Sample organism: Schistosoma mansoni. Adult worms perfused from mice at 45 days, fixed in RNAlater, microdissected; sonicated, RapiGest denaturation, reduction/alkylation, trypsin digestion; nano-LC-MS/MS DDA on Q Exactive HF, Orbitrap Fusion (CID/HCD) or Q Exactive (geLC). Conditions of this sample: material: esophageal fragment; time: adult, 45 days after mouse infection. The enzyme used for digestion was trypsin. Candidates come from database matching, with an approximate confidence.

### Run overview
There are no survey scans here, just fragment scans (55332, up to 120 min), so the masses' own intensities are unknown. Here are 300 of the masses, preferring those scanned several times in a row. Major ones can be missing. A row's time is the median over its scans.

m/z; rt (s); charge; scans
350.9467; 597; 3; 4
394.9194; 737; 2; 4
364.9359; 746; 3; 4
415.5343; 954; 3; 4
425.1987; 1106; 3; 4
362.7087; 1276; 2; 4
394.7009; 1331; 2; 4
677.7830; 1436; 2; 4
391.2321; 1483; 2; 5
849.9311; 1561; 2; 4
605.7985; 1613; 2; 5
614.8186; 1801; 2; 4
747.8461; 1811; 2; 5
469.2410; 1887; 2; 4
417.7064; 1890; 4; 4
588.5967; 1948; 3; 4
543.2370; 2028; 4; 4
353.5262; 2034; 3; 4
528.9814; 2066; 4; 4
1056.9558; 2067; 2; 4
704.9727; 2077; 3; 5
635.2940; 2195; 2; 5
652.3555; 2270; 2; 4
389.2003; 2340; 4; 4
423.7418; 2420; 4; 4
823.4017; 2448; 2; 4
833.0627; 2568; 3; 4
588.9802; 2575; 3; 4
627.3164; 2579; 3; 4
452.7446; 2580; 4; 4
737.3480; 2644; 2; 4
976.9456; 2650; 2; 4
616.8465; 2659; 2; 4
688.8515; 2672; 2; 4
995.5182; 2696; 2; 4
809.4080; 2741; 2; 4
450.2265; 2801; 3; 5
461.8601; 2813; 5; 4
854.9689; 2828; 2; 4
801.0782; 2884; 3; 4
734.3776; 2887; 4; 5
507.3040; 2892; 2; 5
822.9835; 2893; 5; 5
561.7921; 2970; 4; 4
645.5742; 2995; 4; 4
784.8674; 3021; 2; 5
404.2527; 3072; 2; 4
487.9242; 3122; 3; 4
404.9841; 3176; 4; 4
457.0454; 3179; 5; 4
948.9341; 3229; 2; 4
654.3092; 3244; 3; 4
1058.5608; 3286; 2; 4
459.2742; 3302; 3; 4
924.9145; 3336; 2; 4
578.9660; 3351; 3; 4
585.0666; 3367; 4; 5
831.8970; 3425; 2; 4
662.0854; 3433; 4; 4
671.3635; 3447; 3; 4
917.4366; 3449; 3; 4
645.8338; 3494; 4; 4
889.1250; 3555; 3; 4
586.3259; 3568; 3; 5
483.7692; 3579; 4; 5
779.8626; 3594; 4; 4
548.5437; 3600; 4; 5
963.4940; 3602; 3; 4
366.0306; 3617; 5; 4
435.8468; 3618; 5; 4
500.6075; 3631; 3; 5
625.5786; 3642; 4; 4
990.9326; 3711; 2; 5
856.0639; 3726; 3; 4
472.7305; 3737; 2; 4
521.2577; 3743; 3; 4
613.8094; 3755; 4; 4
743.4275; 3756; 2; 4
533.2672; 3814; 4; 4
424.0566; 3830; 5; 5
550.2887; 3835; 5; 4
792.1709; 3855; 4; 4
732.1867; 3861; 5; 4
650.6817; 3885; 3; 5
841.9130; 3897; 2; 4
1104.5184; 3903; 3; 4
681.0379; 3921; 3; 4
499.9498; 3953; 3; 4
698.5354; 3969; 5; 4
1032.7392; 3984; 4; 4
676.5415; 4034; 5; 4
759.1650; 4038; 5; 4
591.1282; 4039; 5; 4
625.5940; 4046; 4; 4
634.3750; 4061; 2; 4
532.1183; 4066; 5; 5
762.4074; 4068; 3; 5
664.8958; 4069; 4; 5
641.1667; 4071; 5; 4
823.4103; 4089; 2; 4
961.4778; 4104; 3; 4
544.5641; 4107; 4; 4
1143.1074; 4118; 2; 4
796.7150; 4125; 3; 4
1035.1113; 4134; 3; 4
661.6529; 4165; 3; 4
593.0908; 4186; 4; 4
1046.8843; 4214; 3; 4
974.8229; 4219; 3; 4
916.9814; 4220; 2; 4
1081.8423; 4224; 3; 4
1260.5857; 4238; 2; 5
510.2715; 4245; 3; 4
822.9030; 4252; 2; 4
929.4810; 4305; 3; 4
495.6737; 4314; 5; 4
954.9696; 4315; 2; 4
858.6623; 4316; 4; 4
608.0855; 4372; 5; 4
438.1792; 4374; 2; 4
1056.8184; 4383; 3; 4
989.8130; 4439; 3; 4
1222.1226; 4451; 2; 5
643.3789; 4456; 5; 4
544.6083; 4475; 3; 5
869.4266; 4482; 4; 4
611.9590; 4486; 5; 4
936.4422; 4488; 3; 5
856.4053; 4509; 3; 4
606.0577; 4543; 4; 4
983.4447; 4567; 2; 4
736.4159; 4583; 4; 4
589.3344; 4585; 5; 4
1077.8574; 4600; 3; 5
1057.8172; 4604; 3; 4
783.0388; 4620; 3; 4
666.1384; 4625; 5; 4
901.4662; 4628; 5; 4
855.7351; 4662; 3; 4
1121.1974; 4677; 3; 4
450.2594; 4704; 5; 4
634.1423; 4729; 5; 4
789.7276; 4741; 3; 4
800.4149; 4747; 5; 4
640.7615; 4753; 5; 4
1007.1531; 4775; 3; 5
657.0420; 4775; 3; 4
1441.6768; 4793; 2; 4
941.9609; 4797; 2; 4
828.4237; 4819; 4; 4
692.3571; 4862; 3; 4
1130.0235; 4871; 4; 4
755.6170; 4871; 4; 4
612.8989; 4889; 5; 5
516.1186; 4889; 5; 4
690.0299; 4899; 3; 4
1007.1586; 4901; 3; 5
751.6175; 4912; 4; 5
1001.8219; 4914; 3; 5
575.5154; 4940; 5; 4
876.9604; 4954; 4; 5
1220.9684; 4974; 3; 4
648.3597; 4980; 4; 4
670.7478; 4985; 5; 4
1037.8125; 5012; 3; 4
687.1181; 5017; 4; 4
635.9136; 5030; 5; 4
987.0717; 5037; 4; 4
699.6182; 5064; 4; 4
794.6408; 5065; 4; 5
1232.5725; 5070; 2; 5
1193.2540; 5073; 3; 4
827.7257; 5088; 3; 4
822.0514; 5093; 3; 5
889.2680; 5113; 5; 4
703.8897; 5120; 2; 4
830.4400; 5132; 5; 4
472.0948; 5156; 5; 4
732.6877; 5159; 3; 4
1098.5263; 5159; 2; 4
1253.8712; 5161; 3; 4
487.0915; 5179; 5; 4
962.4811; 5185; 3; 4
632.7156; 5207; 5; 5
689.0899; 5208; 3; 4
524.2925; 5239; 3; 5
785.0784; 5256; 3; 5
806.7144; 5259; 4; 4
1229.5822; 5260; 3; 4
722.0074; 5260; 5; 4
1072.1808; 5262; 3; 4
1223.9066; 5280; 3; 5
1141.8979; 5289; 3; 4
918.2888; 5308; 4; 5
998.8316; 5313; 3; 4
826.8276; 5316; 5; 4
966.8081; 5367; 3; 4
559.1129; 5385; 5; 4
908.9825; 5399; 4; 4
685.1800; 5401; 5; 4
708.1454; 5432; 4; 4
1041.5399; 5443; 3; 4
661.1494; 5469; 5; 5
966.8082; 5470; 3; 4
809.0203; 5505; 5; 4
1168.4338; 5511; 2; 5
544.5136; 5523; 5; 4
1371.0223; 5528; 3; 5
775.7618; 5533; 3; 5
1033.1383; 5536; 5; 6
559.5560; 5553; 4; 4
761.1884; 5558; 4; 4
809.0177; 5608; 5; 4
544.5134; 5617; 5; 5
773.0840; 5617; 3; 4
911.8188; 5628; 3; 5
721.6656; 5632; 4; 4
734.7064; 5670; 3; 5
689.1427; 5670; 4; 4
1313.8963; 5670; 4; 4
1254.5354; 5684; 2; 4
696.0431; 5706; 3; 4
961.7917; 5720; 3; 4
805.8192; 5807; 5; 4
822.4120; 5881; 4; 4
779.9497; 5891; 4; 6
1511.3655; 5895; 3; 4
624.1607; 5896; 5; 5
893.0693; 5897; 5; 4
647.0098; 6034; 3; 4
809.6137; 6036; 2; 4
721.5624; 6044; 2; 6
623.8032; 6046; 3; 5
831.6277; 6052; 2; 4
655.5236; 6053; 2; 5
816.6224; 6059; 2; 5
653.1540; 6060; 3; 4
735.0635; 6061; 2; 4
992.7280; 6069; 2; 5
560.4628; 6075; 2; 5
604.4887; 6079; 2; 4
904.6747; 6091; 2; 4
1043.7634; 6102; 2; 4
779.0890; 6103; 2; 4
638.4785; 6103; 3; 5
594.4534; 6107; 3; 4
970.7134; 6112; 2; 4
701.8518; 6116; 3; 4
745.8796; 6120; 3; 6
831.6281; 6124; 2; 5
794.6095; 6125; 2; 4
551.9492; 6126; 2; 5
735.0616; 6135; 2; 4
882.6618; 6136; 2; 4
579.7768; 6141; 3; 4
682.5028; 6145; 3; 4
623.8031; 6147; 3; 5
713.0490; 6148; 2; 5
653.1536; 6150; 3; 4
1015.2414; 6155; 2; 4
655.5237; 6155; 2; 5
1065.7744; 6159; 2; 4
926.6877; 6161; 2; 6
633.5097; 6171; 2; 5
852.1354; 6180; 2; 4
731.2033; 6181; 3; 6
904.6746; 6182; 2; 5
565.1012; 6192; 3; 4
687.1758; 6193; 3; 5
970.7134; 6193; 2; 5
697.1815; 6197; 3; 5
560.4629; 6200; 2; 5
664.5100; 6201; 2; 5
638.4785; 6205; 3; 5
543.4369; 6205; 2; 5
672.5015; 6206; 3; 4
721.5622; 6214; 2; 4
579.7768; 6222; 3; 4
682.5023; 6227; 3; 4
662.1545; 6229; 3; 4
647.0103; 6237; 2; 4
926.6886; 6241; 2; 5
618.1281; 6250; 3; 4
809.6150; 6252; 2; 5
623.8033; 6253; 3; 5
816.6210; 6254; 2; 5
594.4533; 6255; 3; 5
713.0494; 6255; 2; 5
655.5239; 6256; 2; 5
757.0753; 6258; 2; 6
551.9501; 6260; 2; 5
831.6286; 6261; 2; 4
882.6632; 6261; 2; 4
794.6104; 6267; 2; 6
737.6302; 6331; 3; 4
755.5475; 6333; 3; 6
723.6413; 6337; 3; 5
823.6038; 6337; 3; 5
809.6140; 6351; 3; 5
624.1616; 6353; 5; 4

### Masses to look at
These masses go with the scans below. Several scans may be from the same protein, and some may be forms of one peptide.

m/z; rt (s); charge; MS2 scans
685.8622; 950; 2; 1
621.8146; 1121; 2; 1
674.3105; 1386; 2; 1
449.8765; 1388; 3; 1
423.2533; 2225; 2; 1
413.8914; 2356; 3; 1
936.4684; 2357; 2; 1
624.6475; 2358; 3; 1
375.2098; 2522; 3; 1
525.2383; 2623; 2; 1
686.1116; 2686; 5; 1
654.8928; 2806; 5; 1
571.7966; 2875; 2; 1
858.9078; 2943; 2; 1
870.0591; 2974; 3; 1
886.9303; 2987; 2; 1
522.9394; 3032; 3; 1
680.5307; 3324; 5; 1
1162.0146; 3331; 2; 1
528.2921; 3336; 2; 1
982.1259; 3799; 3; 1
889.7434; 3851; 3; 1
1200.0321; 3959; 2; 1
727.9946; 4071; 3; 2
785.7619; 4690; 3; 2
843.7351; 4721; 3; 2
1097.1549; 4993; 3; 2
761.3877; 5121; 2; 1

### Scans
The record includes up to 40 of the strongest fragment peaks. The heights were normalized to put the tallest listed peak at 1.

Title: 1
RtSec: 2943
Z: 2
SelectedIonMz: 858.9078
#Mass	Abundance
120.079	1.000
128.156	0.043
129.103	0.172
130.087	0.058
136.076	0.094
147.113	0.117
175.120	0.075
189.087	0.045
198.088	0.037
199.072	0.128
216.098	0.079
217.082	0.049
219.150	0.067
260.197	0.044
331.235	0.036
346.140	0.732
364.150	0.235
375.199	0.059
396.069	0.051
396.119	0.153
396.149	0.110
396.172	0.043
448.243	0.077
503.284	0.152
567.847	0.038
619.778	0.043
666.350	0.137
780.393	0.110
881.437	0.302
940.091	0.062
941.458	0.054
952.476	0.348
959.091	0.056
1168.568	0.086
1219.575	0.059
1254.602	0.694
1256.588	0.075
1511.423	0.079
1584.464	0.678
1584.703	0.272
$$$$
Peak assignments: 147.113 (y1), 260.197 (y2), 331.235 (y3), 503.284 (y5), 666.350 (y6), 780.393 (y7), 881.437 (y8), 952.476 (y9), 1254.602 (y12), 217.082 (b2), 364.150 (b3), 129.103 (y1-H2O), 130.087 (y1-NH3), 199.072 (b2-H2O), 346.140 (b3-H2O), 189.087 (a2), 198.088 (int(SQ-H2O)), 216.098 (int(SQ)), 120.079 (imm. F), 136.076 (imm. Y)
Ranking: {"DTFVSSQATNYGN[Deamidated]ALK": "strong"}
Source protein: Reticulocalbin-3 (A0A3Q0KPD3)

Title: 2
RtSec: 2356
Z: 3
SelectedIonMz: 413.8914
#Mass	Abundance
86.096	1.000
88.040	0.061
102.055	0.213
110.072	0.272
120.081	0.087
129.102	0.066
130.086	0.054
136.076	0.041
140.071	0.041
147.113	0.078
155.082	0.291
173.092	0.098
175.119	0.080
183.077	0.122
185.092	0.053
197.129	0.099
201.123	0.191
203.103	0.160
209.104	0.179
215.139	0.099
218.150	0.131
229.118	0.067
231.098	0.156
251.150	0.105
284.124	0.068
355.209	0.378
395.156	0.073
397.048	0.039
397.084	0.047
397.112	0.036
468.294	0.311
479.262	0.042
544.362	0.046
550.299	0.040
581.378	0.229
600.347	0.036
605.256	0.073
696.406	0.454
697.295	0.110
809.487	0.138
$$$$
Peak assignments: 147.113 (y1), 218.150 (y2), 355.209 (y3), 468.294 (y4), 581.378 (y5), 696.406 (y6), 809.487 (y7), 129.102 (y1-H2O), 130.086 (y1-NH3), 201.123 (y2-NH3), 183.077 (b2-H2O), 284.124 (b3-H2O), 102.055 (a1), 173.092 (a2), 203.103 (int(TE-CO)), 209.104 (int(HA)), 229.118 (int(LD)), 231.098 (int(TE)), 251.150 (int(IH)), 479.262 (int(DLIH)), 86.096 (imm. L/I), 88.040 (imm. D), 110.072 (imm. H)
Ranking: {"EATELDLIHAK": "very strong"}
Source protein: non-specific serine/threonine protein kinase (A0A3Q0KN50)

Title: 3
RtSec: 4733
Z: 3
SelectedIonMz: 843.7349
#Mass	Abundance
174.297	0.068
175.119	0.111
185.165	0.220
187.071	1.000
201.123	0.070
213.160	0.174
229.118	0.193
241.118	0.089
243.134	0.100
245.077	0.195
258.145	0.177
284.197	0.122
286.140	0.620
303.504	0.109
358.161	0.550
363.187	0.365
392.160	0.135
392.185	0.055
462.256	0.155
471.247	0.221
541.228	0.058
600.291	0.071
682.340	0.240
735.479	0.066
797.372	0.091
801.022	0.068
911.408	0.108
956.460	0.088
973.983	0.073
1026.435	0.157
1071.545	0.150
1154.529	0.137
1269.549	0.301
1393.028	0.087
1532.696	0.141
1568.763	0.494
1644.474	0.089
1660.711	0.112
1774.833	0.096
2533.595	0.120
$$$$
Peak assignments: 363.187 (y3), 462.256 (y4), 682.340 (y6), 797.372 (y7), 911.408 (y8), 1026.435 (y9), 1154.529 (y10), 1269.549 (y11), 1660.711 (y14), 187.071 (b2), 286.140 (b3), 258.145 (a3), 185.165 (int(VI-CO)), 201.123 (int(ID-CO)), 213.160 (int(VI)), 229.118 (int(ID)), 243.134 (int(EL)), 245.077 (int(DE)), 284.197 (int(AVI)), 358.161 (int(IDE)), 471.247 (int(IDEL))
Ranking: {"DAVIDELLEYVDKDNDGYVSEK": "very strong"}
Source protein: Reticulocalbin-3 (A0A3Q0KPD3)

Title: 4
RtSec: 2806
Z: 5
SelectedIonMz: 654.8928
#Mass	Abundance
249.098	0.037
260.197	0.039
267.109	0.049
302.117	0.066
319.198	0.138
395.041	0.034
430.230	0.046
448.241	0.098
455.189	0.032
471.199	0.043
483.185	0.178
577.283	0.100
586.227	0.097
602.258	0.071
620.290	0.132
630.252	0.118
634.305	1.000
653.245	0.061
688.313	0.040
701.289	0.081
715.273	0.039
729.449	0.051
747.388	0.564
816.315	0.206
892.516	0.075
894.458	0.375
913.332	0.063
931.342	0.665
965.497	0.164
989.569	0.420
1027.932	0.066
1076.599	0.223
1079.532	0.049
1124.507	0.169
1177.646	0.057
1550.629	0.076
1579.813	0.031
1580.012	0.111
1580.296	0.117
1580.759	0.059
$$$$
Peak assignments: 319.198 (y3), 448.241 (y4), 577.283 (y5), 634.305 (y6), 747.388 (y7), 894.458 (y8), 965.497 (y9), 1079.532 (y10), 483.185 (b4), 630.252 (b5), 701.289 (b6), 816.315 (b7), 931.342 (b8), 1550.629 (b13), 1027.932 (b17++), 430.230 (y4-H2O), 913.332 (b8-H2O), 455.189 (a4), 602.258 (a5), 249.098 (int(EH-H2O)), 267.109 (int(EH)), 471.199 (int(HFAD)), 620.290 (int(PNRHD))
Ranking: {"DTEHFADDPNRHDIEFDHNAFLGEETAK": "very strong"}
Source protein: Reticulocalbin-3 (A0A3Q0KPD3)

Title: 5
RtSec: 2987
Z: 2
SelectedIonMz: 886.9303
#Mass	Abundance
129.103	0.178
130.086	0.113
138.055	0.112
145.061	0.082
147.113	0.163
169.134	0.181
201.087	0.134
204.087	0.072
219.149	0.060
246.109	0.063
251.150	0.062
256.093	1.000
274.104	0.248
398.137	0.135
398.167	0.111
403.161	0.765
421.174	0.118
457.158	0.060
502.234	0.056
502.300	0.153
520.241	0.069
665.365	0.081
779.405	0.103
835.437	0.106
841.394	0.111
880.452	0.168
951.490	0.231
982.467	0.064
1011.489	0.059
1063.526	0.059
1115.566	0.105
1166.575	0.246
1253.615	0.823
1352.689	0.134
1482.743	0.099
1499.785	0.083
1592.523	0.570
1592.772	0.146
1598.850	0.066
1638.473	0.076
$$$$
Peak assignments: 147.113 (y1), 502.300 (y5), 665.365 (y6), 779.405 (y7), 880.452 (y8), 951.490 (y9), 1166.575 (y11), 1253.615 (y12), 1352.689 (y13), 274.104 (b2), 421.174 (b3), 520.241 (b4), 129.103 (y1-H2O), 130.086 (y1-NH3), 256.093 (b2-H2O), 403.161 (b3-H2O), 502.234 (b4-H2O), 145.061 (a1), 246.109 (a2)
Ranking: {"[Carbamidomethyl]-DTFVSSQATNYGNALK": "moderate"}
Source protein: Reticulocalbin-3 (A0A3Q0KPD3), if the peptide is right

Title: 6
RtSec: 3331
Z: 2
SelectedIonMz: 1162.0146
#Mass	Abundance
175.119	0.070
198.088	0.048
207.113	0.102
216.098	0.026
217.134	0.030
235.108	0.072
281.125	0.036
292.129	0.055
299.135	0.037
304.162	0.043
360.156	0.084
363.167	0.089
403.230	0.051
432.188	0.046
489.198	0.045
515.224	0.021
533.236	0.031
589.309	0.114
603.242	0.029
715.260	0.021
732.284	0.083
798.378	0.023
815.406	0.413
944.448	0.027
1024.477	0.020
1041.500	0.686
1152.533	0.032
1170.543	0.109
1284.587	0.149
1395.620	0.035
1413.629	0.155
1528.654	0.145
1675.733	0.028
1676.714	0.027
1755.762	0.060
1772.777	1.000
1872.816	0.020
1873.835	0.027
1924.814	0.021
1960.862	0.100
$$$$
Peak assignments: 175.119 (y1), 304.162 (y2), 403.230 (y3), 589.309 (y4), 815.406 (y6), 944.448 (y7), 1041.500 (y8), 1170.543 (y9), 1284.587 (y10), 1413.629 (y11), 1528.654 (y12), 1675.733 (y13), 1772.777 (y14), 1873.835 (y15), 1960.862 (y16), 235.108 (b2), 363.167 (b3), 798.378 (y6-NH3), 1024.477 (y8-NH3), 1152.533 (y9-H2O), 1395.620 (y11-H2O), 1755.762 (y14-NH3), 432.188 (b4-H2O), 533.236 (b5-H2O), 207.113 (a2), 198.088 (int(QS-H2O)), 216.098 (int(QS)), 292.129 (int(YQ)), 360.156 (int(PFD)), 489.198 (int(PFDE)), 603.242 (int(PFDEN)), 732.284 (int(PFDENE))
Ranking: {"AYQSTPFDENEPEPEWVER": "very strong"}
Source protein: Reticulocalbin-3 (A0A3Q0KPD3)

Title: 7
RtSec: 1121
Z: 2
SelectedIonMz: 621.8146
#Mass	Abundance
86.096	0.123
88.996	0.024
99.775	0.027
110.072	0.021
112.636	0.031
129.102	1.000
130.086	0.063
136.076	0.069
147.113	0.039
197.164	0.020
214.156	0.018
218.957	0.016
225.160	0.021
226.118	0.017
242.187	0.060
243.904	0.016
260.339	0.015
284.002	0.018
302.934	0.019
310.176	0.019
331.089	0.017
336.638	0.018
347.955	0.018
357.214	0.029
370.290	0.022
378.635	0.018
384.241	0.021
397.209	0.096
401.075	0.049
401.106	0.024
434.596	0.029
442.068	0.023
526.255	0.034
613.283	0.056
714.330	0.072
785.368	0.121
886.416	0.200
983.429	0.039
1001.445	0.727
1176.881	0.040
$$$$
Peak assignments: 147.113 (y1), 310.176 (y2), 397.209 (y3), 526.255 (y4), 613.283 (y5), 714.330 (y6), 785.368 (y7), 886.416 (y8), 1001.445 (y9), 242.187 (b2), 357.214 (b3), 129.102 (y1-H2O), 130.086 (y1-NH3), 983.429 (y9-H2O), 225.160 (b2-NH3), 86.096 (imm. L/I), 136.076 (imm. Y)
Ranking: {"LKDTATSESYK": "very strong"}
Source protein: Reticulocalbin-3 (A0A3Q0KPD3)

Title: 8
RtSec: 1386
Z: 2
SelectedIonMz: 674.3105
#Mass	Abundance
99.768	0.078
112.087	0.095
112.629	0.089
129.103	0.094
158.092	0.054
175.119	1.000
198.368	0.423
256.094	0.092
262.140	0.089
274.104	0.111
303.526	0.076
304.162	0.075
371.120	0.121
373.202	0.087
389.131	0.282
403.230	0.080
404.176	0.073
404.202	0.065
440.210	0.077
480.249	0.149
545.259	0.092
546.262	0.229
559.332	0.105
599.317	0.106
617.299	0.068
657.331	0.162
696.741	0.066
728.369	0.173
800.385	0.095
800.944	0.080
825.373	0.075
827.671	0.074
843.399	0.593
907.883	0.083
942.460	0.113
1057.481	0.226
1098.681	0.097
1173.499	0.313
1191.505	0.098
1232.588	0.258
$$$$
Peak assignments: 175.119 (y1), 304.162 (y2), 403.230 (y3), 559.332 (y4), 373.202 (y6++), 480.249 (y8++), 1232.588 (y11), 274.104 (b3), 389.131 (b4), 1173.499 (b11), 158.092 (y1-NH3), 657.331 (y5-NH3), 728.369 (y6-NH3), 843.399 (y7-NH3), 942.460 (y8-NH3), 256.094 (b3-H2O), 371.120 (b4-H2O), 112.087 (imm. R-NH3)
Ranking: {"DGTDVDADRVER": "very strong"}
Source protein: Caspase-3 (C4Q500)

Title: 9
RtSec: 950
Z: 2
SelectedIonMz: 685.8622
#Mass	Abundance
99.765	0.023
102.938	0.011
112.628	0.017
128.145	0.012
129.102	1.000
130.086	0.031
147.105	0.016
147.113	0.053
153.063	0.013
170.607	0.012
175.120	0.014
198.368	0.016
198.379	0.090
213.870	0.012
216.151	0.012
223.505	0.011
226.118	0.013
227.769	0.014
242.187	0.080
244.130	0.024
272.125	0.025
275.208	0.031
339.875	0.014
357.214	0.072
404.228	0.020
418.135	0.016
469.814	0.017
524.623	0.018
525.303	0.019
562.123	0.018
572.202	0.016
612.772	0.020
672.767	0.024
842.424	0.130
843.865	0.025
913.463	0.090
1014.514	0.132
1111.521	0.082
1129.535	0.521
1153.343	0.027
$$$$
Compared with scan 7, this peptide measures about 128.10 Da heavier. Recurring here: that scan's b2, b3 and y1. Shifted by that mass: scan 7's y3 to 525.303 (y4 here), y6 to 842.424 (y7 here), y7 to 913.463 (y8 here), y8 to 1014.514 (y9 here), y9 to 1129.535 (y10 here).
Peak assignments: 147.113 (y1), 275.208 (y2), 525.303 (y4), 842.424 (y7), 913.463 (y8), 1014.514 (y9), 1129.535 (y10), 242.187 (b2), 357.214 (b3), 129.102 (y1-H2O), 130.086 (y1-NH3), 1111.521 (y10-H2O), 244.130 (int(KD))
Ranking: {"LKDTATSESYKK": "very strong"}
Source protein: Reticulocalbin-3 (A0A3Q0KPD3)

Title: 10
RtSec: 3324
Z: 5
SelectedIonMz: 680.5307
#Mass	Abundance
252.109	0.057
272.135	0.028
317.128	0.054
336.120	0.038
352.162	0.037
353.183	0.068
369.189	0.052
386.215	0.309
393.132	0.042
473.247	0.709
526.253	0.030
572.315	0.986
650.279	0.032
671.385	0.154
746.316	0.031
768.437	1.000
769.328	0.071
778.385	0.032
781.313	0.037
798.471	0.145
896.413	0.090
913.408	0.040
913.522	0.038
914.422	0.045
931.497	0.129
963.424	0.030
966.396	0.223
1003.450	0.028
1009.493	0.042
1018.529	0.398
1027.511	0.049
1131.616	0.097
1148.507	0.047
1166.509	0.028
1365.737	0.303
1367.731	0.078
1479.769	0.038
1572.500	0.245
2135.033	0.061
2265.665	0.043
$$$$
Peak assignments: 386.215 (y3), 473.247 (y4), 572.315 (y5), 671.385 (y6), 768.437 (y7), 931.497 (y8), 1018.529 (y9), 1131.616 (y10), 1365.737 (y12), 1479.769 (y13), 317.128 (b3), 746.316 (b7), 966.396 (b9), 1166.509 (b11), 272.135 (y2-NH3), 369.189 (y3-NH3), 1148.507 (b11-H2O), 252.109 (int(HN)), 336.120 (int(DGY))
Ranking: {"GQMADKDGYLSVSMADLHNPHLSYPVVSPNR": "strong"}
Source protein: Caspase-3 (C4Q500)

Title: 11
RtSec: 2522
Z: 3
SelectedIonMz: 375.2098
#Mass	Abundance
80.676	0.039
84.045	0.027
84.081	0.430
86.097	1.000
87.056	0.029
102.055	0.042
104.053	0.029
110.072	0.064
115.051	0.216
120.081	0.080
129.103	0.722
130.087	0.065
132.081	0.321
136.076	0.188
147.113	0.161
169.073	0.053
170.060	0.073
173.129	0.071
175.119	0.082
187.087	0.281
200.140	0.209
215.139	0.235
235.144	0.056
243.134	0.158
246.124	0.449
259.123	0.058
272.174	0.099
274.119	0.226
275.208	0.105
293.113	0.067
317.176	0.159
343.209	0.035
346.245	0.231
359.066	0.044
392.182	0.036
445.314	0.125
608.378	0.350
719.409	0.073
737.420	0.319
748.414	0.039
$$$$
Peak assignments: 147.113 (y1), 275.208 (y2), 346.245 (y3), 445.314 (y4), 608.378 (y5), 737.420 (y6), 274.119 (b2), 129.103 (y1-H2O), 130.087 (y1-NH3), 719.409 (y6-H2O), 246.124 (a2), 200.140 (int(AK)), 215.139 (int(IE-CO)), 243.134 (int(IE)), 293.113 (int(EY)), 392.182 (int(EYV)), 84.045 (imm. E-H2O), 84.081 (imm. K-NH3), 86.097 (imm. L/I), 102.055 (imm. E), 136.076 (imm. Y)
Ranking: {"SWIEYVAKK": "very strong"}
Source protein: Reticulocalbin-3 (A0A3Q0KPD3)

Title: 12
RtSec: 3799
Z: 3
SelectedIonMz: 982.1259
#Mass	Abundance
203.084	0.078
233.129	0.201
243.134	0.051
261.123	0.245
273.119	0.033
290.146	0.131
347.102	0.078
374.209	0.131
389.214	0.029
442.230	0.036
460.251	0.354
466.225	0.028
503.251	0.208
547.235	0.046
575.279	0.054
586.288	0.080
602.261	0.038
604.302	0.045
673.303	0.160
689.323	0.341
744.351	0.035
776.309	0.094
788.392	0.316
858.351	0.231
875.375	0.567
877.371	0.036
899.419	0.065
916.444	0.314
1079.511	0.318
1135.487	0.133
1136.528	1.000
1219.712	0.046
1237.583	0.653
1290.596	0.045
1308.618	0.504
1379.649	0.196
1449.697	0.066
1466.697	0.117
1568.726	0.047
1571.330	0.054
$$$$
Peak assignments: 290.146 (y2), 389.214 (y3), 460.251 (y4), 575.279 (y5), 689.323 (y6), 788.392 (y7), 916.444 (y8), 1079.511 (y9), 1136.528 (y10), 1237.583 (y11), 1308.618 (y12), 1379.649 (y13), 1466.697 (y14), 203.084 (b2), 776.309 (b7), 875.375 (b8), 1135.487 (b10), 273.119 (y2-NH3), 899.419 (y8-NH3), 1290.596 (y12-H2O), 858.351 (b8-NH3), 233.129 (int(PY-CO)), 243.134 (int(IE)), 261.123 (int(PY)), 347.102 (int(AC[Carbamidomethyl]D)), 374.209 (int(PYI)), 442.230 (int(DLNV)), 503.251 (int(PYIE)), 604.302 (int(PYIET))
Ranking: {"AMAC[Carbamidomethyl]DLNVPYIETSAATGYQVNDAVDR": "very strong"}
Source protein: Putative rab (A0A3Q0KN12)

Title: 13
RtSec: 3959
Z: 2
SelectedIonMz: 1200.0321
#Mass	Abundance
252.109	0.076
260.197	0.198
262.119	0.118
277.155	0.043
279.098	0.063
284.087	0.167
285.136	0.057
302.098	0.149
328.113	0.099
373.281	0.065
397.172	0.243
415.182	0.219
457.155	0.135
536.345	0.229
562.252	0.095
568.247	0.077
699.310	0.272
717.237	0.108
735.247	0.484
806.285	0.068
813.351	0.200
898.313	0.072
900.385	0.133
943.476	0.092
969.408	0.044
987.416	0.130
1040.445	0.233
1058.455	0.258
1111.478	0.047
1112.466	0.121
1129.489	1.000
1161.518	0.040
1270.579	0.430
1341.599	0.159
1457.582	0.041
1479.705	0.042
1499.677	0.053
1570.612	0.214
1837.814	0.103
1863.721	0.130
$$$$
Peak assignments: 260.197 (y2), 373.281 (y3), 536.345 (y4), 943.476 (y7), 1270.579 (y10), 1499.677 (y13), 1837.814 (y16), 302.098 (b3), 415.182 (b4), 562.252 (b5), 699.310 (b6), 813.351 (b7), 900.385 (b8), 987.416 (b9), 1058.455 (b10), 1129.489 (b11), 1863.721 (b17), 284.087 (b3-H2O), 397.172 (b4-H2O), 969.408 (b9-H2O), 1040.445 (b10-H2O), 1111.478 (b11-H2O), 1112.466 (b11-NH3), 252.109 (int(HN)), 277.155 (int(YL)), 279.098 (int(YD)), 285.136 (int(FH)), 328.113 (int(PDD)), 457.155 (int(PDDE)), 735.247 (int(PDDEYD))
Ranking: {"[Acetyl]-GDSLFHNSSAAPDDEYDYLIK": "strong"}
Source protein: Putative rab (A0A3Q0KN12)

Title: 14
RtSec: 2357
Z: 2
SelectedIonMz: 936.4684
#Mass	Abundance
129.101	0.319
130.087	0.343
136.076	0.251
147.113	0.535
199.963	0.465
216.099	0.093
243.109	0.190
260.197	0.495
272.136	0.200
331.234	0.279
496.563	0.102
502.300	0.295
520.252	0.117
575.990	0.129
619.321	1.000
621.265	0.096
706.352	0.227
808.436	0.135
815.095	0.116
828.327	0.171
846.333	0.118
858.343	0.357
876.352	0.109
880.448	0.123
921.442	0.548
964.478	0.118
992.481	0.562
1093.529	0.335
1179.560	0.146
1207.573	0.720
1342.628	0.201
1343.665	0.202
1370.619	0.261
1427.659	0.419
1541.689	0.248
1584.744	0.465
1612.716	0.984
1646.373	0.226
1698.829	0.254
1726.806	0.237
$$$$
Compared with scan 1, the neutral mass is about 155.12 Da heavier. Recurring here: scan 1's y1, y2 and y3.
Peak assignments: 147.113 (y1), 260.197 (y2), 331.234 (y3), 502.300 (y5), 880.448 (y8), 272.136 (b2), 520.252 (b4), 619.321 (b5), 706.352 (b6), 921.442 (b8), 992.481 (b9), 1093.529 (b10), 1207.573 (b11), 1427.659 (b13), 1541.689 (b14), 130.087 (y1-NH3), 216.099 (int(SQ)), 243.109 (int(GNA)), 136.076 (imm. Y)
Ranking: {"RDTFVSSQATNYGNALK": "very strong"}
Source protein: Reticulocalbin-3 (A0A3Q0KPD3)

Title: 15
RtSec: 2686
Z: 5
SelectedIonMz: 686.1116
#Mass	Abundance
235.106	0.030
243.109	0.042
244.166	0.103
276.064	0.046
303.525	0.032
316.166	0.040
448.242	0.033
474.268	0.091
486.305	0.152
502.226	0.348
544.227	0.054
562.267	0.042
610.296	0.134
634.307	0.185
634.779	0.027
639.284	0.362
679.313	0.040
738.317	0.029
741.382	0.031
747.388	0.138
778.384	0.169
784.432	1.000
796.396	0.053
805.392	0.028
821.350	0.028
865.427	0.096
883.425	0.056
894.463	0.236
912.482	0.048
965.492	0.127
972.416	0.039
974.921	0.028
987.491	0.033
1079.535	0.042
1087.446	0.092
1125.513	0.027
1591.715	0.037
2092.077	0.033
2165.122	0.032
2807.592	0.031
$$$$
Against scan 4, the neutral mass is about 156.09 Da heavier. Shared peaks include that scan's y4, y6, y7, y8, y9 and y10. Moved by the same mass: scan 4's b4 to 639.284 (b5 here), b7 to 972.416 (b8 here), b8 to 1087.446 (b9 here).
Peak assignments: 448.242 (y4), 634.307 (y6), 747.388 (y7), 894.463 (y8), 965.492 (y9), 1079.535 (y10), 502.226 (b4), 639.284 (b5), 972.416 (b8), 1087.446 (b9), 544.227 (b9++), 1591.715 (b13), 974.921 (b16++), 821.350 (b20+++)
Ranking: {"RDTEHFADDPNRHDIEFDHNAFLGEETAK": "strong"}
Source protein: Reticulocalbin-3 (A0A3Q0KPD3)

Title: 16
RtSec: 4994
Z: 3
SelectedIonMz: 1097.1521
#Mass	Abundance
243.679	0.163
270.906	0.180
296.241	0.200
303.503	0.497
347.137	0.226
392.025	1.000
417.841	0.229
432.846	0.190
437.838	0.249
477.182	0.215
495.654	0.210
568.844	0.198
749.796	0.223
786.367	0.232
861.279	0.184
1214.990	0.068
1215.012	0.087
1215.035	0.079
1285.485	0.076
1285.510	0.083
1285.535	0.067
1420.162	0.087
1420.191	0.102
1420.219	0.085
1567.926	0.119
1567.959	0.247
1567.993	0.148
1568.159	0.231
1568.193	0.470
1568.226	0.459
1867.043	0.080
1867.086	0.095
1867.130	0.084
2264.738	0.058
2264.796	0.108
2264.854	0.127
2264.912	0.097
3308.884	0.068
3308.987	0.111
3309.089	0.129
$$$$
Peak assignments: no assignments
Ranking: unknown

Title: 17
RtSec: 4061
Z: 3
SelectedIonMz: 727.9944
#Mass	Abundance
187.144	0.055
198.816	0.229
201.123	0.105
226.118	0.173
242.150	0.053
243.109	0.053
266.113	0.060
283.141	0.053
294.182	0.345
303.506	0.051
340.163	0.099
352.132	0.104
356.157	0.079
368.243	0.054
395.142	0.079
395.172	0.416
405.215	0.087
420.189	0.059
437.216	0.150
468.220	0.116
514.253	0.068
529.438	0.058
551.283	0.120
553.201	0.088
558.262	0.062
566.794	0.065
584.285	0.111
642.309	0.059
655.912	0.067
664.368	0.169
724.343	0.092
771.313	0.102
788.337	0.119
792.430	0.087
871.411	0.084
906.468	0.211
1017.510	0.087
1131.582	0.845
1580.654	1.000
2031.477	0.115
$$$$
Peak assignments: no assignments
Ranking: not identified

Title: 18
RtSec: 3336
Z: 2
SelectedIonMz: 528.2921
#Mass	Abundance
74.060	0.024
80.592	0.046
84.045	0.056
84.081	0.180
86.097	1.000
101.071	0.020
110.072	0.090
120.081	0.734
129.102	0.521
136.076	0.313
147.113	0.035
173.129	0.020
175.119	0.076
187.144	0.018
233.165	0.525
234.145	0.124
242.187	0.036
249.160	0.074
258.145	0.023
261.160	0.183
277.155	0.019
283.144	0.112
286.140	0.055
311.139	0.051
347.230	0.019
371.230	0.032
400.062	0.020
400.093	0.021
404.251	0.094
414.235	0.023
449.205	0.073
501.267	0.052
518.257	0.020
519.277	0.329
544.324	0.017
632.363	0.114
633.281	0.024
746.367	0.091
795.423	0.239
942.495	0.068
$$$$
Peak assignments: 234.145 (y2), 347.230 (y3), 404.251 (y4), 519.277 (y5), 632.363 (y6), 795.423 (y7), 942.495 (y8), 261.160 (b2), 501.267 (y5-H2O), 233.165 (a2), 242.187 (int(LK)), 249.160 (int(YI-CO)), 277.155 (int(YI)), 283.144 (int(FY-CO)), 286.140 (int(IN[Deamidated]G)), 311.139 (int(FY)), 414.235 (int(N[Deamidated]GLK)), 449.205 (int(YIN[Deamidated]G)), 84.081 (imm. K-NH3), 86.097 (imm. L/I), 120.081 (imm. F), 136.076 (imm. Y)
Ranking: {"LFYIN[Deamidated]GLKS": "very strong"}
Source protein: Caspase-3 (C4Q500)

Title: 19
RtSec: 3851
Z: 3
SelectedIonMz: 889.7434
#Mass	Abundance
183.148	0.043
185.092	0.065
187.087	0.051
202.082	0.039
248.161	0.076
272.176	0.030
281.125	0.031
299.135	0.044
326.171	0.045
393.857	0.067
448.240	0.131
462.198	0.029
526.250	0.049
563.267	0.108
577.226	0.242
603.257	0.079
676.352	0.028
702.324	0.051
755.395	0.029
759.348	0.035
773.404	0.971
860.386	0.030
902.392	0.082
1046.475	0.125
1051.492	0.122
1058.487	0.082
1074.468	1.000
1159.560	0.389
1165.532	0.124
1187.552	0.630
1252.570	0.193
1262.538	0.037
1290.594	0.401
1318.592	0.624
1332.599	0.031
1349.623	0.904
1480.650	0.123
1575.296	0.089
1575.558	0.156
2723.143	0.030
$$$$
Peak assignments: 248.161 (y2), 448.240 (y4), 563.267 (y5), 676.352 (y6), 773.404 (y7), 1051.492 (y9), 526.250 (y9++), 1165.532 (y10), 1252.570 (y11), 1349.623 (y12), 603.257 (b5), 702.324 (b6), 759.348 (b7), 1074.468 (b9), 1187.552 (b10), 1318.592 (b11), 755.395 (y7-H2O), 1332.599 (y12-NH3), 1046.475 (a9), 1159.560 (a10), 1290.594 (a11), 185.092 (int(PS)), 202.082 (int(SN)), 281.125 (int(PSN-H2O)), 299.135 (int(PSN)), 326.171 (int(DPI)), 462.198 (int(PSNY)), 577.226 (int(PSNYD))
Ranking: {"MDRAEVGEWIMPSNYDPIDAETK": "very strong"}
Source protein: Reticulocalbin-3 (A0A3Q0KPD3)

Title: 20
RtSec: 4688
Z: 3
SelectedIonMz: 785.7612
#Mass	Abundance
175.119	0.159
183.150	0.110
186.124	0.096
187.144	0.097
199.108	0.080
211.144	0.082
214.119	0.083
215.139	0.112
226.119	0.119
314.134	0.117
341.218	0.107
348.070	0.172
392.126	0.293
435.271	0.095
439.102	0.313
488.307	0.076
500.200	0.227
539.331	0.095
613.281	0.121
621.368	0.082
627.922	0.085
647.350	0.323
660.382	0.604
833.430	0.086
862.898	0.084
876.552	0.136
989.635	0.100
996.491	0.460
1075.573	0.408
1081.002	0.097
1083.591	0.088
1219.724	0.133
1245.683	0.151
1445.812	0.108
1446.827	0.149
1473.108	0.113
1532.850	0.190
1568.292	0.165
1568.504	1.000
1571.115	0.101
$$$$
Peak assignments: 187.144 (y3++), 488.307 (y4), 876.552 (y7), 989.635 (y8), 1219.724 (y10), 1445.812 (y12), 1532.850 (y13), 211.144 (b2), 613.281 (b6), 183.150 (a2), 1446.827 (y12 iso1)
Ranking: {"IPTDADPISPETELFIKDLLK": "strong"}
Source protein: non-specific serine/threonine protein kinase (A0A3Q0KN50)

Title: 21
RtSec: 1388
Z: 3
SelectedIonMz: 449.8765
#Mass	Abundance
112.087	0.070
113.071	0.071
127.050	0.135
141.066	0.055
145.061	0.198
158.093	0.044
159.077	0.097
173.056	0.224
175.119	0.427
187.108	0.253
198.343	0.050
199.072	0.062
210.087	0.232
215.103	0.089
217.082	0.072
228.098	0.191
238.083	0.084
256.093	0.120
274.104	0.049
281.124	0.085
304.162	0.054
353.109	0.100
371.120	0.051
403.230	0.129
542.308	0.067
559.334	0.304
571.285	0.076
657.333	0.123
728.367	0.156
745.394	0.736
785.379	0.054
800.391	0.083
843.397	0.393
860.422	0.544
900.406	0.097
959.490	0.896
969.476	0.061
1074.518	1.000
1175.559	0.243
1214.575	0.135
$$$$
The same neutral mass as scan 8, in a different charge state and at about the same time. The peaks in common include that scan's b3, y1, y2, y3 and y4.
Peak assignments: 175.119 (y1), 304.162 (y2), 403.230 (y3), 559.334 (y4), 745.394 (y6), 860.422 (y7), 959.490 (y8), 1074.518 (y9), 1175.559 (y10), 173.056 (b2), 274.104 (b3), 158.093 (y1-NH3), 542.308 (y4-NH3), 657.333 (y5-NH3), 728.367 (y6-NH3), 843.397 (y7-NH3), 1214.575 (y11-H2O), 256.093 (b3-H2O), 371.120 (b4-H2O), 145.061 (a2), 141.066 (int(GT-H2O)), 159.077 (int(GT)), 187.108 (int(DV-CO)), 199.072 (int(TD-H2O)), 215.103 (int(DV)), 217.082 (int(TD)), 112.087 (imm. R-NH3)
Ranking: {"DGTDVDADRVER": "very strong"}
Source protein: Caspase-3 (C4Q500)

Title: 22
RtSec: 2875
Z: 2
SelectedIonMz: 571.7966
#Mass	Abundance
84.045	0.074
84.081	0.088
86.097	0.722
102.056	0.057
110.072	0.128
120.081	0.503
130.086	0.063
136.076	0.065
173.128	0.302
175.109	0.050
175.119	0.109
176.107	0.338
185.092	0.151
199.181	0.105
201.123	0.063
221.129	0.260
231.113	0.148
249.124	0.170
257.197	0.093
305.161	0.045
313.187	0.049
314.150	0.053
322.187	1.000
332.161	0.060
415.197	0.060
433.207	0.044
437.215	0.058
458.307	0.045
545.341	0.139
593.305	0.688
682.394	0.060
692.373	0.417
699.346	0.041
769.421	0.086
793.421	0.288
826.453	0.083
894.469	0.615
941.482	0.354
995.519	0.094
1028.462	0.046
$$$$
Peak assignments: 175.119 (y1), 322.187 (y2), 437.215 (y3), 593.305 (y5), 692.373 (y6), 793.421 (y7), 894.469 (y8), 995.519 (y9), 249.124 (b2), 305.161 (y2-NH3), 231.113 (b2-H2O), 332.161 (b3-H2O), 433.207 (b4-H2O), 221.129 (a2), 173.128 (int(TV-CO)), 201.123 (int(TV)), 120.081 (imm. F)
Ranking: {"FTTTVGVDFR": "very strong"}
Source protein: Putative rab (A0A3Q0KN12)

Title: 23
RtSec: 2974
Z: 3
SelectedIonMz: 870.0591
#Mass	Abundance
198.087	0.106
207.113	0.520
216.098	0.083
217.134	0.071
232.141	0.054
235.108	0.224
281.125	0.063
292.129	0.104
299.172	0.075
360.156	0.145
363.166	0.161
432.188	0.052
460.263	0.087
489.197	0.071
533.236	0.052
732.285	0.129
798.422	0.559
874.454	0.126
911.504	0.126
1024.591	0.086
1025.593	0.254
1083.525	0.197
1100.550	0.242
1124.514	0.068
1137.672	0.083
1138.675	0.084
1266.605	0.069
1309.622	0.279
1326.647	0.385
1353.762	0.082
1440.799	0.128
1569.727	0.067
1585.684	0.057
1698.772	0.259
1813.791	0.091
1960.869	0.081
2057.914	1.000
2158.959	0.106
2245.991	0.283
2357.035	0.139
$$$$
Against scan 6, the neutral mass is about 285.14 Da heavier. Shared peaks include scan 6's b2 and b3. Shifted by that mass: that scan's y1 to 460.263 (y3 here), y4 to 874.454 (y6 here), y6 to 1100.550 (y8 here), y8 to 1326.647 (y10 here), y10 to 1569.727 (y12 here).
Peak assignments: 460.263 (y3), 874.454 (y6), 1100.550 (y8), 1326.647 (y10), 1569.727 (y12), 1698.772 (y13), 1813.791 (y14), 1960.869 (y15), 2057.914 (y16), 2158.959 (y17), 2245.991 (y18), 235.108 (b2), 363.166 (b3), 1083.525 (y8-NH3), 1309.622 (y10-NH3), 2357.035 (y19-NH3), 432.188 (b4-H2O), 533.236 (b5-H2O), 207.113 (a2), 198.087 (int(QS-H2O)), 216.098 (int(QS)), 292.129 (int(YQ)), 360.156 (int(PFD)), 489.197 (int(PFDE)), 732.285 (int(PFDENE))
Ranking: {"AYQSTPFDENEPEPEWVERER": "very strong"}
Source protein: Reticulocalbin-3 (A0A3Q0KPD3)
Probably co-isolated: NALSSQIIIPQNQVGR (2+, m/z 869.49): 232.141 (y2), 299.172 (b3), 798.422 (y7), 911.504 (y8), 1024.591 (y9), 1137.672 (y10)

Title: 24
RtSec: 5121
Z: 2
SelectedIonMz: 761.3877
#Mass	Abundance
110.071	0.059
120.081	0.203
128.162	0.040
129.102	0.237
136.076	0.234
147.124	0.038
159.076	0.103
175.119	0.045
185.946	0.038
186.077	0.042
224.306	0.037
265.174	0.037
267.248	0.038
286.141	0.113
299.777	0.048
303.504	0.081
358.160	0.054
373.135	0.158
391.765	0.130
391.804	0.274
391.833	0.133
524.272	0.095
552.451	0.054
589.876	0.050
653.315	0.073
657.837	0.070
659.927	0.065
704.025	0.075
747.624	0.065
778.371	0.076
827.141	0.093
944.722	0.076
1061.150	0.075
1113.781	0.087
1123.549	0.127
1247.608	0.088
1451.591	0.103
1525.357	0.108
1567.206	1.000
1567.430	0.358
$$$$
Peak assignments: 524.272 (y4), 653.315 (y5), 1123.549 (y9), 286.141 (b3), 129.102 (y1-H2O), 159.076 (a2), 136.076 (imm. Y)
Ranking: {"DAVIDELLEYVDK": "strong"}
Source protein: Reticulocalbin-3 (A0A3Q0KPD3)

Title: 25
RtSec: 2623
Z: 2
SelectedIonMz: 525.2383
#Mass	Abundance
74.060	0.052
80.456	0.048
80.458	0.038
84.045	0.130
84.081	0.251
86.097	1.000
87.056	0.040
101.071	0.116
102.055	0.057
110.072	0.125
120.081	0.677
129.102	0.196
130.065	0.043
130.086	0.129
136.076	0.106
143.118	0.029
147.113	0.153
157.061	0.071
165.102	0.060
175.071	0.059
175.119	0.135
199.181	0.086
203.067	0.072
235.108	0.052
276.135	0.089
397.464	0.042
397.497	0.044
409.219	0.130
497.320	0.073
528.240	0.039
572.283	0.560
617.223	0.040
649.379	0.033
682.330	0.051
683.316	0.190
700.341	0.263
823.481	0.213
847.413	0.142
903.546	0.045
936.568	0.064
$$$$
Peak assignments: 175.119 (y1), 409.219 (y3), 572.283 (y4), 700.341 (y5), 847.413 (y6), 203.067 (b2), 682.330 (y5-H2O), 683.316 (y5-NH3), 175.071 (a2), 235.108 (int(SF)), 276.135 (int(FQ)), 84.045 (imm. Q-NH3), 101.071 (imm. Q), 120.081 (imm. F), 136.076 (imm. Y)
Ranking: {"SDFQYSFR": "very strong"}
Source protein: non-specific serine/threonine protein kinase (A0A3Q0KN50)

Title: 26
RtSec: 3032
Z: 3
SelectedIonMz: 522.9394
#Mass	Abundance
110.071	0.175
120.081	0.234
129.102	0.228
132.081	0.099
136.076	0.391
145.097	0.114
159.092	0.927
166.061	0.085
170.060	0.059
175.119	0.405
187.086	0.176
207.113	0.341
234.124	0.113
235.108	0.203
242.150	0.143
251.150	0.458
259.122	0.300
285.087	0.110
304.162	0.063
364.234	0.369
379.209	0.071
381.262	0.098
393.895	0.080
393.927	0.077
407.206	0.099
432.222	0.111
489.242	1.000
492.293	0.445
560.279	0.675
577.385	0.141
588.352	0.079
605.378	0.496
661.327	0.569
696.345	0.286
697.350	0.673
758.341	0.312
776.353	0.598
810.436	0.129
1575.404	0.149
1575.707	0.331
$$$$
Peak assignments: 175.119 (y1), 304.162 (y2), 432.222 (y3), 489.242 (y4), 560.279 (y5), 661.327 (y6), 776.353 (y7), 251.150 (b2), 364.234 (b3), 492.293 (b4), 605.378 (b5), 758.341 (y7-H2O), 588.352 (b5-NH3), 577.385 (a5), 242.150 (int(LQ)), 379.209 (int(HLQ)), 110.071 (imm. H), 159.092 (imm. W)
Ranking: {"LHLQLWDTAGQER": "very strong"}
Source protein: Putative rab (A0A3Q0KN12)

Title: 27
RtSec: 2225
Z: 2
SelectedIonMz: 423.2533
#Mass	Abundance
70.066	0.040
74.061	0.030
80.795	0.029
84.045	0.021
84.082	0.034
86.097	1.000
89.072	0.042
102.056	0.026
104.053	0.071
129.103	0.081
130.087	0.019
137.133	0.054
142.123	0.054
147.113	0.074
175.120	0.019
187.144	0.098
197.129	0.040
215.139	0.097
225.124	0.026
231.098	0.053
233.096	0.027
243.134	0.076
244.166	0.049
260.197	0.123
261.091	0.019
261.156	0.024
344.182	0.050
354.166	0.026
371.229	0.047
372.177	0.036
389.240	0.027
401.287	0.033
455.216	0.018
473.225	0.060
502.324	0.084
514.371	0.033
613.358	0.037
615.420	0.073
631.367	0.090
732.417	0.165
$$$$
Peak assignments: 147.113 (y1), 260.197 (y2), 389.240 (y3), 502.324 (y4), 631.367 (y5), 732.417 (y6), 215.139 (b2), 344.182 (b3), 129.103 (y1-H2O), 130.087 (y1-NH3), 371.229 (y3-H2O), 613.358 (y5-H2O), 197.129 (b2-H2O), 187.144 (a2), 225.124 (int(EL-H2O)), 231.098 (int(TE)), 243.134 (int(EL)), 354.166 (int(ELE-H2O)), 372.177 (int(ELE)), 473.225 (int(TELE)), 74.061 (imm. T), 84.045 (imm. E-H2O), 84.082 (imm. K-NH3), 86.097 (imm. L/I), 102.056 (imm. E)
Ranking: {"ITELELK": "weak", "LTEIEIK": "weak"}
Source protein: Reticulocalbin-3 (A0A3Q0KPD3)

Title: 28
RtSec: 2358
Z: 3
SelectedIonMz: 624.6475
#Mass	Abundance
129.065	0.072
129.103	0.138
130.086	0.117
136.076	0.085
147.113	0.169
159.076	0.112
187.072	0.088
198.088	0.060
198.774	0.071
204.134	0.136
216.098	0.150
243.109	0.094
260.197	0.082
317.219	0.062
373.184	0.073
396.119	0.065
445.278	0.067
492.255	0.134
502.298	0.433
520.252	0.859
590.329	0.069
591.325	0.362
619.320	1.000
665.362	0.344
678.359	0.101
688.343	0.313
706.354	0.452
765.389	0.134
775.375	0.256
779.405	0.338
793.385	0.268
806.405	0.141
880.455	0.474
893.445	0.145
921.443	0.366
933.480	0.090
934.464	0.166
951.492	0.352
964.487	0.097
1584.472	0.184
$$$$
The same neutral mass as scan 14, at another charge and at about the same time. Shared peaks include that scan's b4, b5, b6, b8, y1, y2, y5 and y8.
Peak assignments: 147.113 (y1), 260.197 (y2), 445.278 (y4), 502.298 (y5), 665.362 (y6), 779.405 (y7), 880.455 (y8), 951.492 (y9), 373.184 (b3), 520.252 (b4), 619.320 (b5), 706.354 (b6), 793.385 (b7), 921.443 (b8), 129.103 (y1-H2O), 130.086 (y1-NH3), 933.480 (y9-H2O), 934.464 (y9-NH3), 688.343 (b6-H2O), 775.375 (b7-H2O), 492.255 (a4), 591.325 (a5), 678.359 (a6), 765.389 (a7), 893.445 (a8), 198.088 (int(SQ-H2O)), 216.098 (int(SQ)), 243.109 (int(GNA)), 136.076 (imm. Y)
Ranking: {"RDTFVSSQATNYGNALK": "very strong"}
Source protein: Reticulocalbin-3 (A0A3Q0KPD3)

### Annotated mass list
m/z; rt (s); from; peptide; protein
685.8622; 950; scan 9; LKDTATSESYKK; Reticulocalbin-3 (A0A3Q0KPD3)
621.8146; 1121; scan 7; LKDTATSESYK; Reticulocalbin-3 (A0A3Q0KPD3)
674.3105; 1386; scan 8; DGTDVDADRVER; Caspase-3 (C4Q500)
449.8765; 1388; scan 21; DGTDVDADRVER; Caspase-3 (C4Q500)
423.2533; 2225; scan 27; ITELELK (I or L uncertain); Reticulocalbin-3 (A0A3Q0KPD3)
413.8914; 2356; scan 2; EATELDLIHAK; non-specific serine/threonine protein kinase (A0A3Q0KN50)
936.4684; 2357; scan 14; RDTFVSSQATNYGNALK; Reticulocalbin-3 (A0A3Q0KPD3)
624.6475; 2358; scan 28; RDTFVSSQATNYGNALK; Reticulocalbin-3 (A0A3Q0KPD3)
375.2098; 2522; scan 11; SWIEYVAKK; Reticulocalbin-3 (A0A3Q0KPD3)
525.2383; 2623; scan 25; SDFQYSFR; non-specific serine/threonine protein kinase (A0A3Q0KN50)
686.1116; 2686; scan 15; RDTEHFADDPNRHDIEFDHNAFLGEETAK; Reticulocalbin-3 (A0A3Q0KPD3)
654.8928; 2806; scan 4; DTEHFADDPNRHDIEFDHNAFLGEETAK; Reticulocalbin-3 (A0A3Q0KPD3)
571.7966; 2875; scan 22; FTTTVGVDFR; Putative rab (A0A3Q0KN12)
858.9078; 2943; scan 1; DTFVSSQATNYGN[Deamidated]ALK; Reticulocalbin-3 (A0A3Q0KPD3)
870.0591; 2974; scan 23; AYQSTPFDENEPEPEWVERER; Reticulocalbin-3 (A0A3Q0KPD3)
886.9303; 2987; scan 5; [Carbamidomethyl]-DTFVSSQATNYGNALK (uncertain); Reticulocalbin-3 (A0A3Q0KPD3), if the peptide is right
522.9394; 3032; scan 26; LHLQLWDTAGQER; Putative rab (A0A3Q0KN12)
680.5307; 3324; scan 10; GQMADKDGYLSVSMADLHNPHLSYPVVSPNR; Caspase-3 (C4Q500)
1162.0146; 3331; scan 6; AYQSTPFDENEPEPEWVER; Reticulocalbin-3 (A0A3Q0KPD3)
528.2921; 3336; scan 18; LFYIN[Deamidated]GLKS; Caspase-3 (C4Q500)
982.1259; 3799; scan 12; AMAC[Carbamidomethyl]DLNVPYIETSAATGYQVNDAVDR; Putative rab (A0A3Q0KN12)
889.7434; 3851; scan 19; MDRAEVGEWIMPSNYDPIDAETK; Reticulocalbin-3 (A0A3Q0KPD3)
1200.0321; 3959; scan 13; [Acetyl]-GDSLFHNSSAAPDDEYDYLIK; Putative rab (A0A3Q0KN12)
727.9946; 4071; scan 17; not assigned; -
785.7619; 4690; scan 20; IPTDADPISPETELFIKDLLK; non-specific serine/threonine protein kinase (A0A3Q0KN50)
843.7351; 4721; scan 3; DAVIDELLEYVDKDNDGYVSEK; Reticulocalbin-3 (A0A3Q0KPD3)
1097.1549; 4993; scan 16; not assigned; -
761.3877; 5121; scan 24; DAVIDELLEYVDK; Reticulocalbin-3 (A0A3Q0KPD3)

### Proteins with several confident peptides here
- Scans 1, 3, 4, 6, 7, 9, 11, 14, 15, 19, 23, 24, 27 and 28: 13 peptides of Reticulocalbin-3 (A0A3Q0KPD3). These scans cover residues 31-59, 88-103, 141-152, 191-212, 221-241, 256-278 and 301-317 of its 322 residues. Scan 5 may belong here too.
- Scans 2, 20 and 25: 3 peptides of non-specific serine/threonine protein kinase (A0A3Q0KN50). These scans cover residues 297-317, 1077-1087 and 1370-1377 of its 1436 residues.
- Scans 8, 10, 18 and 21: 3 peptides of Caspase-3 (C4Q500). These scans cover residues 20-50, 77-88 and 288-296 of its 296 residues.
- Scans 12, 13, 22 and 26: 4 peptides of Putative rab (A0A3Q0KN12). These scans cover residues 2-22, 49-58, 79-91 and 161-187 of its 226 residues.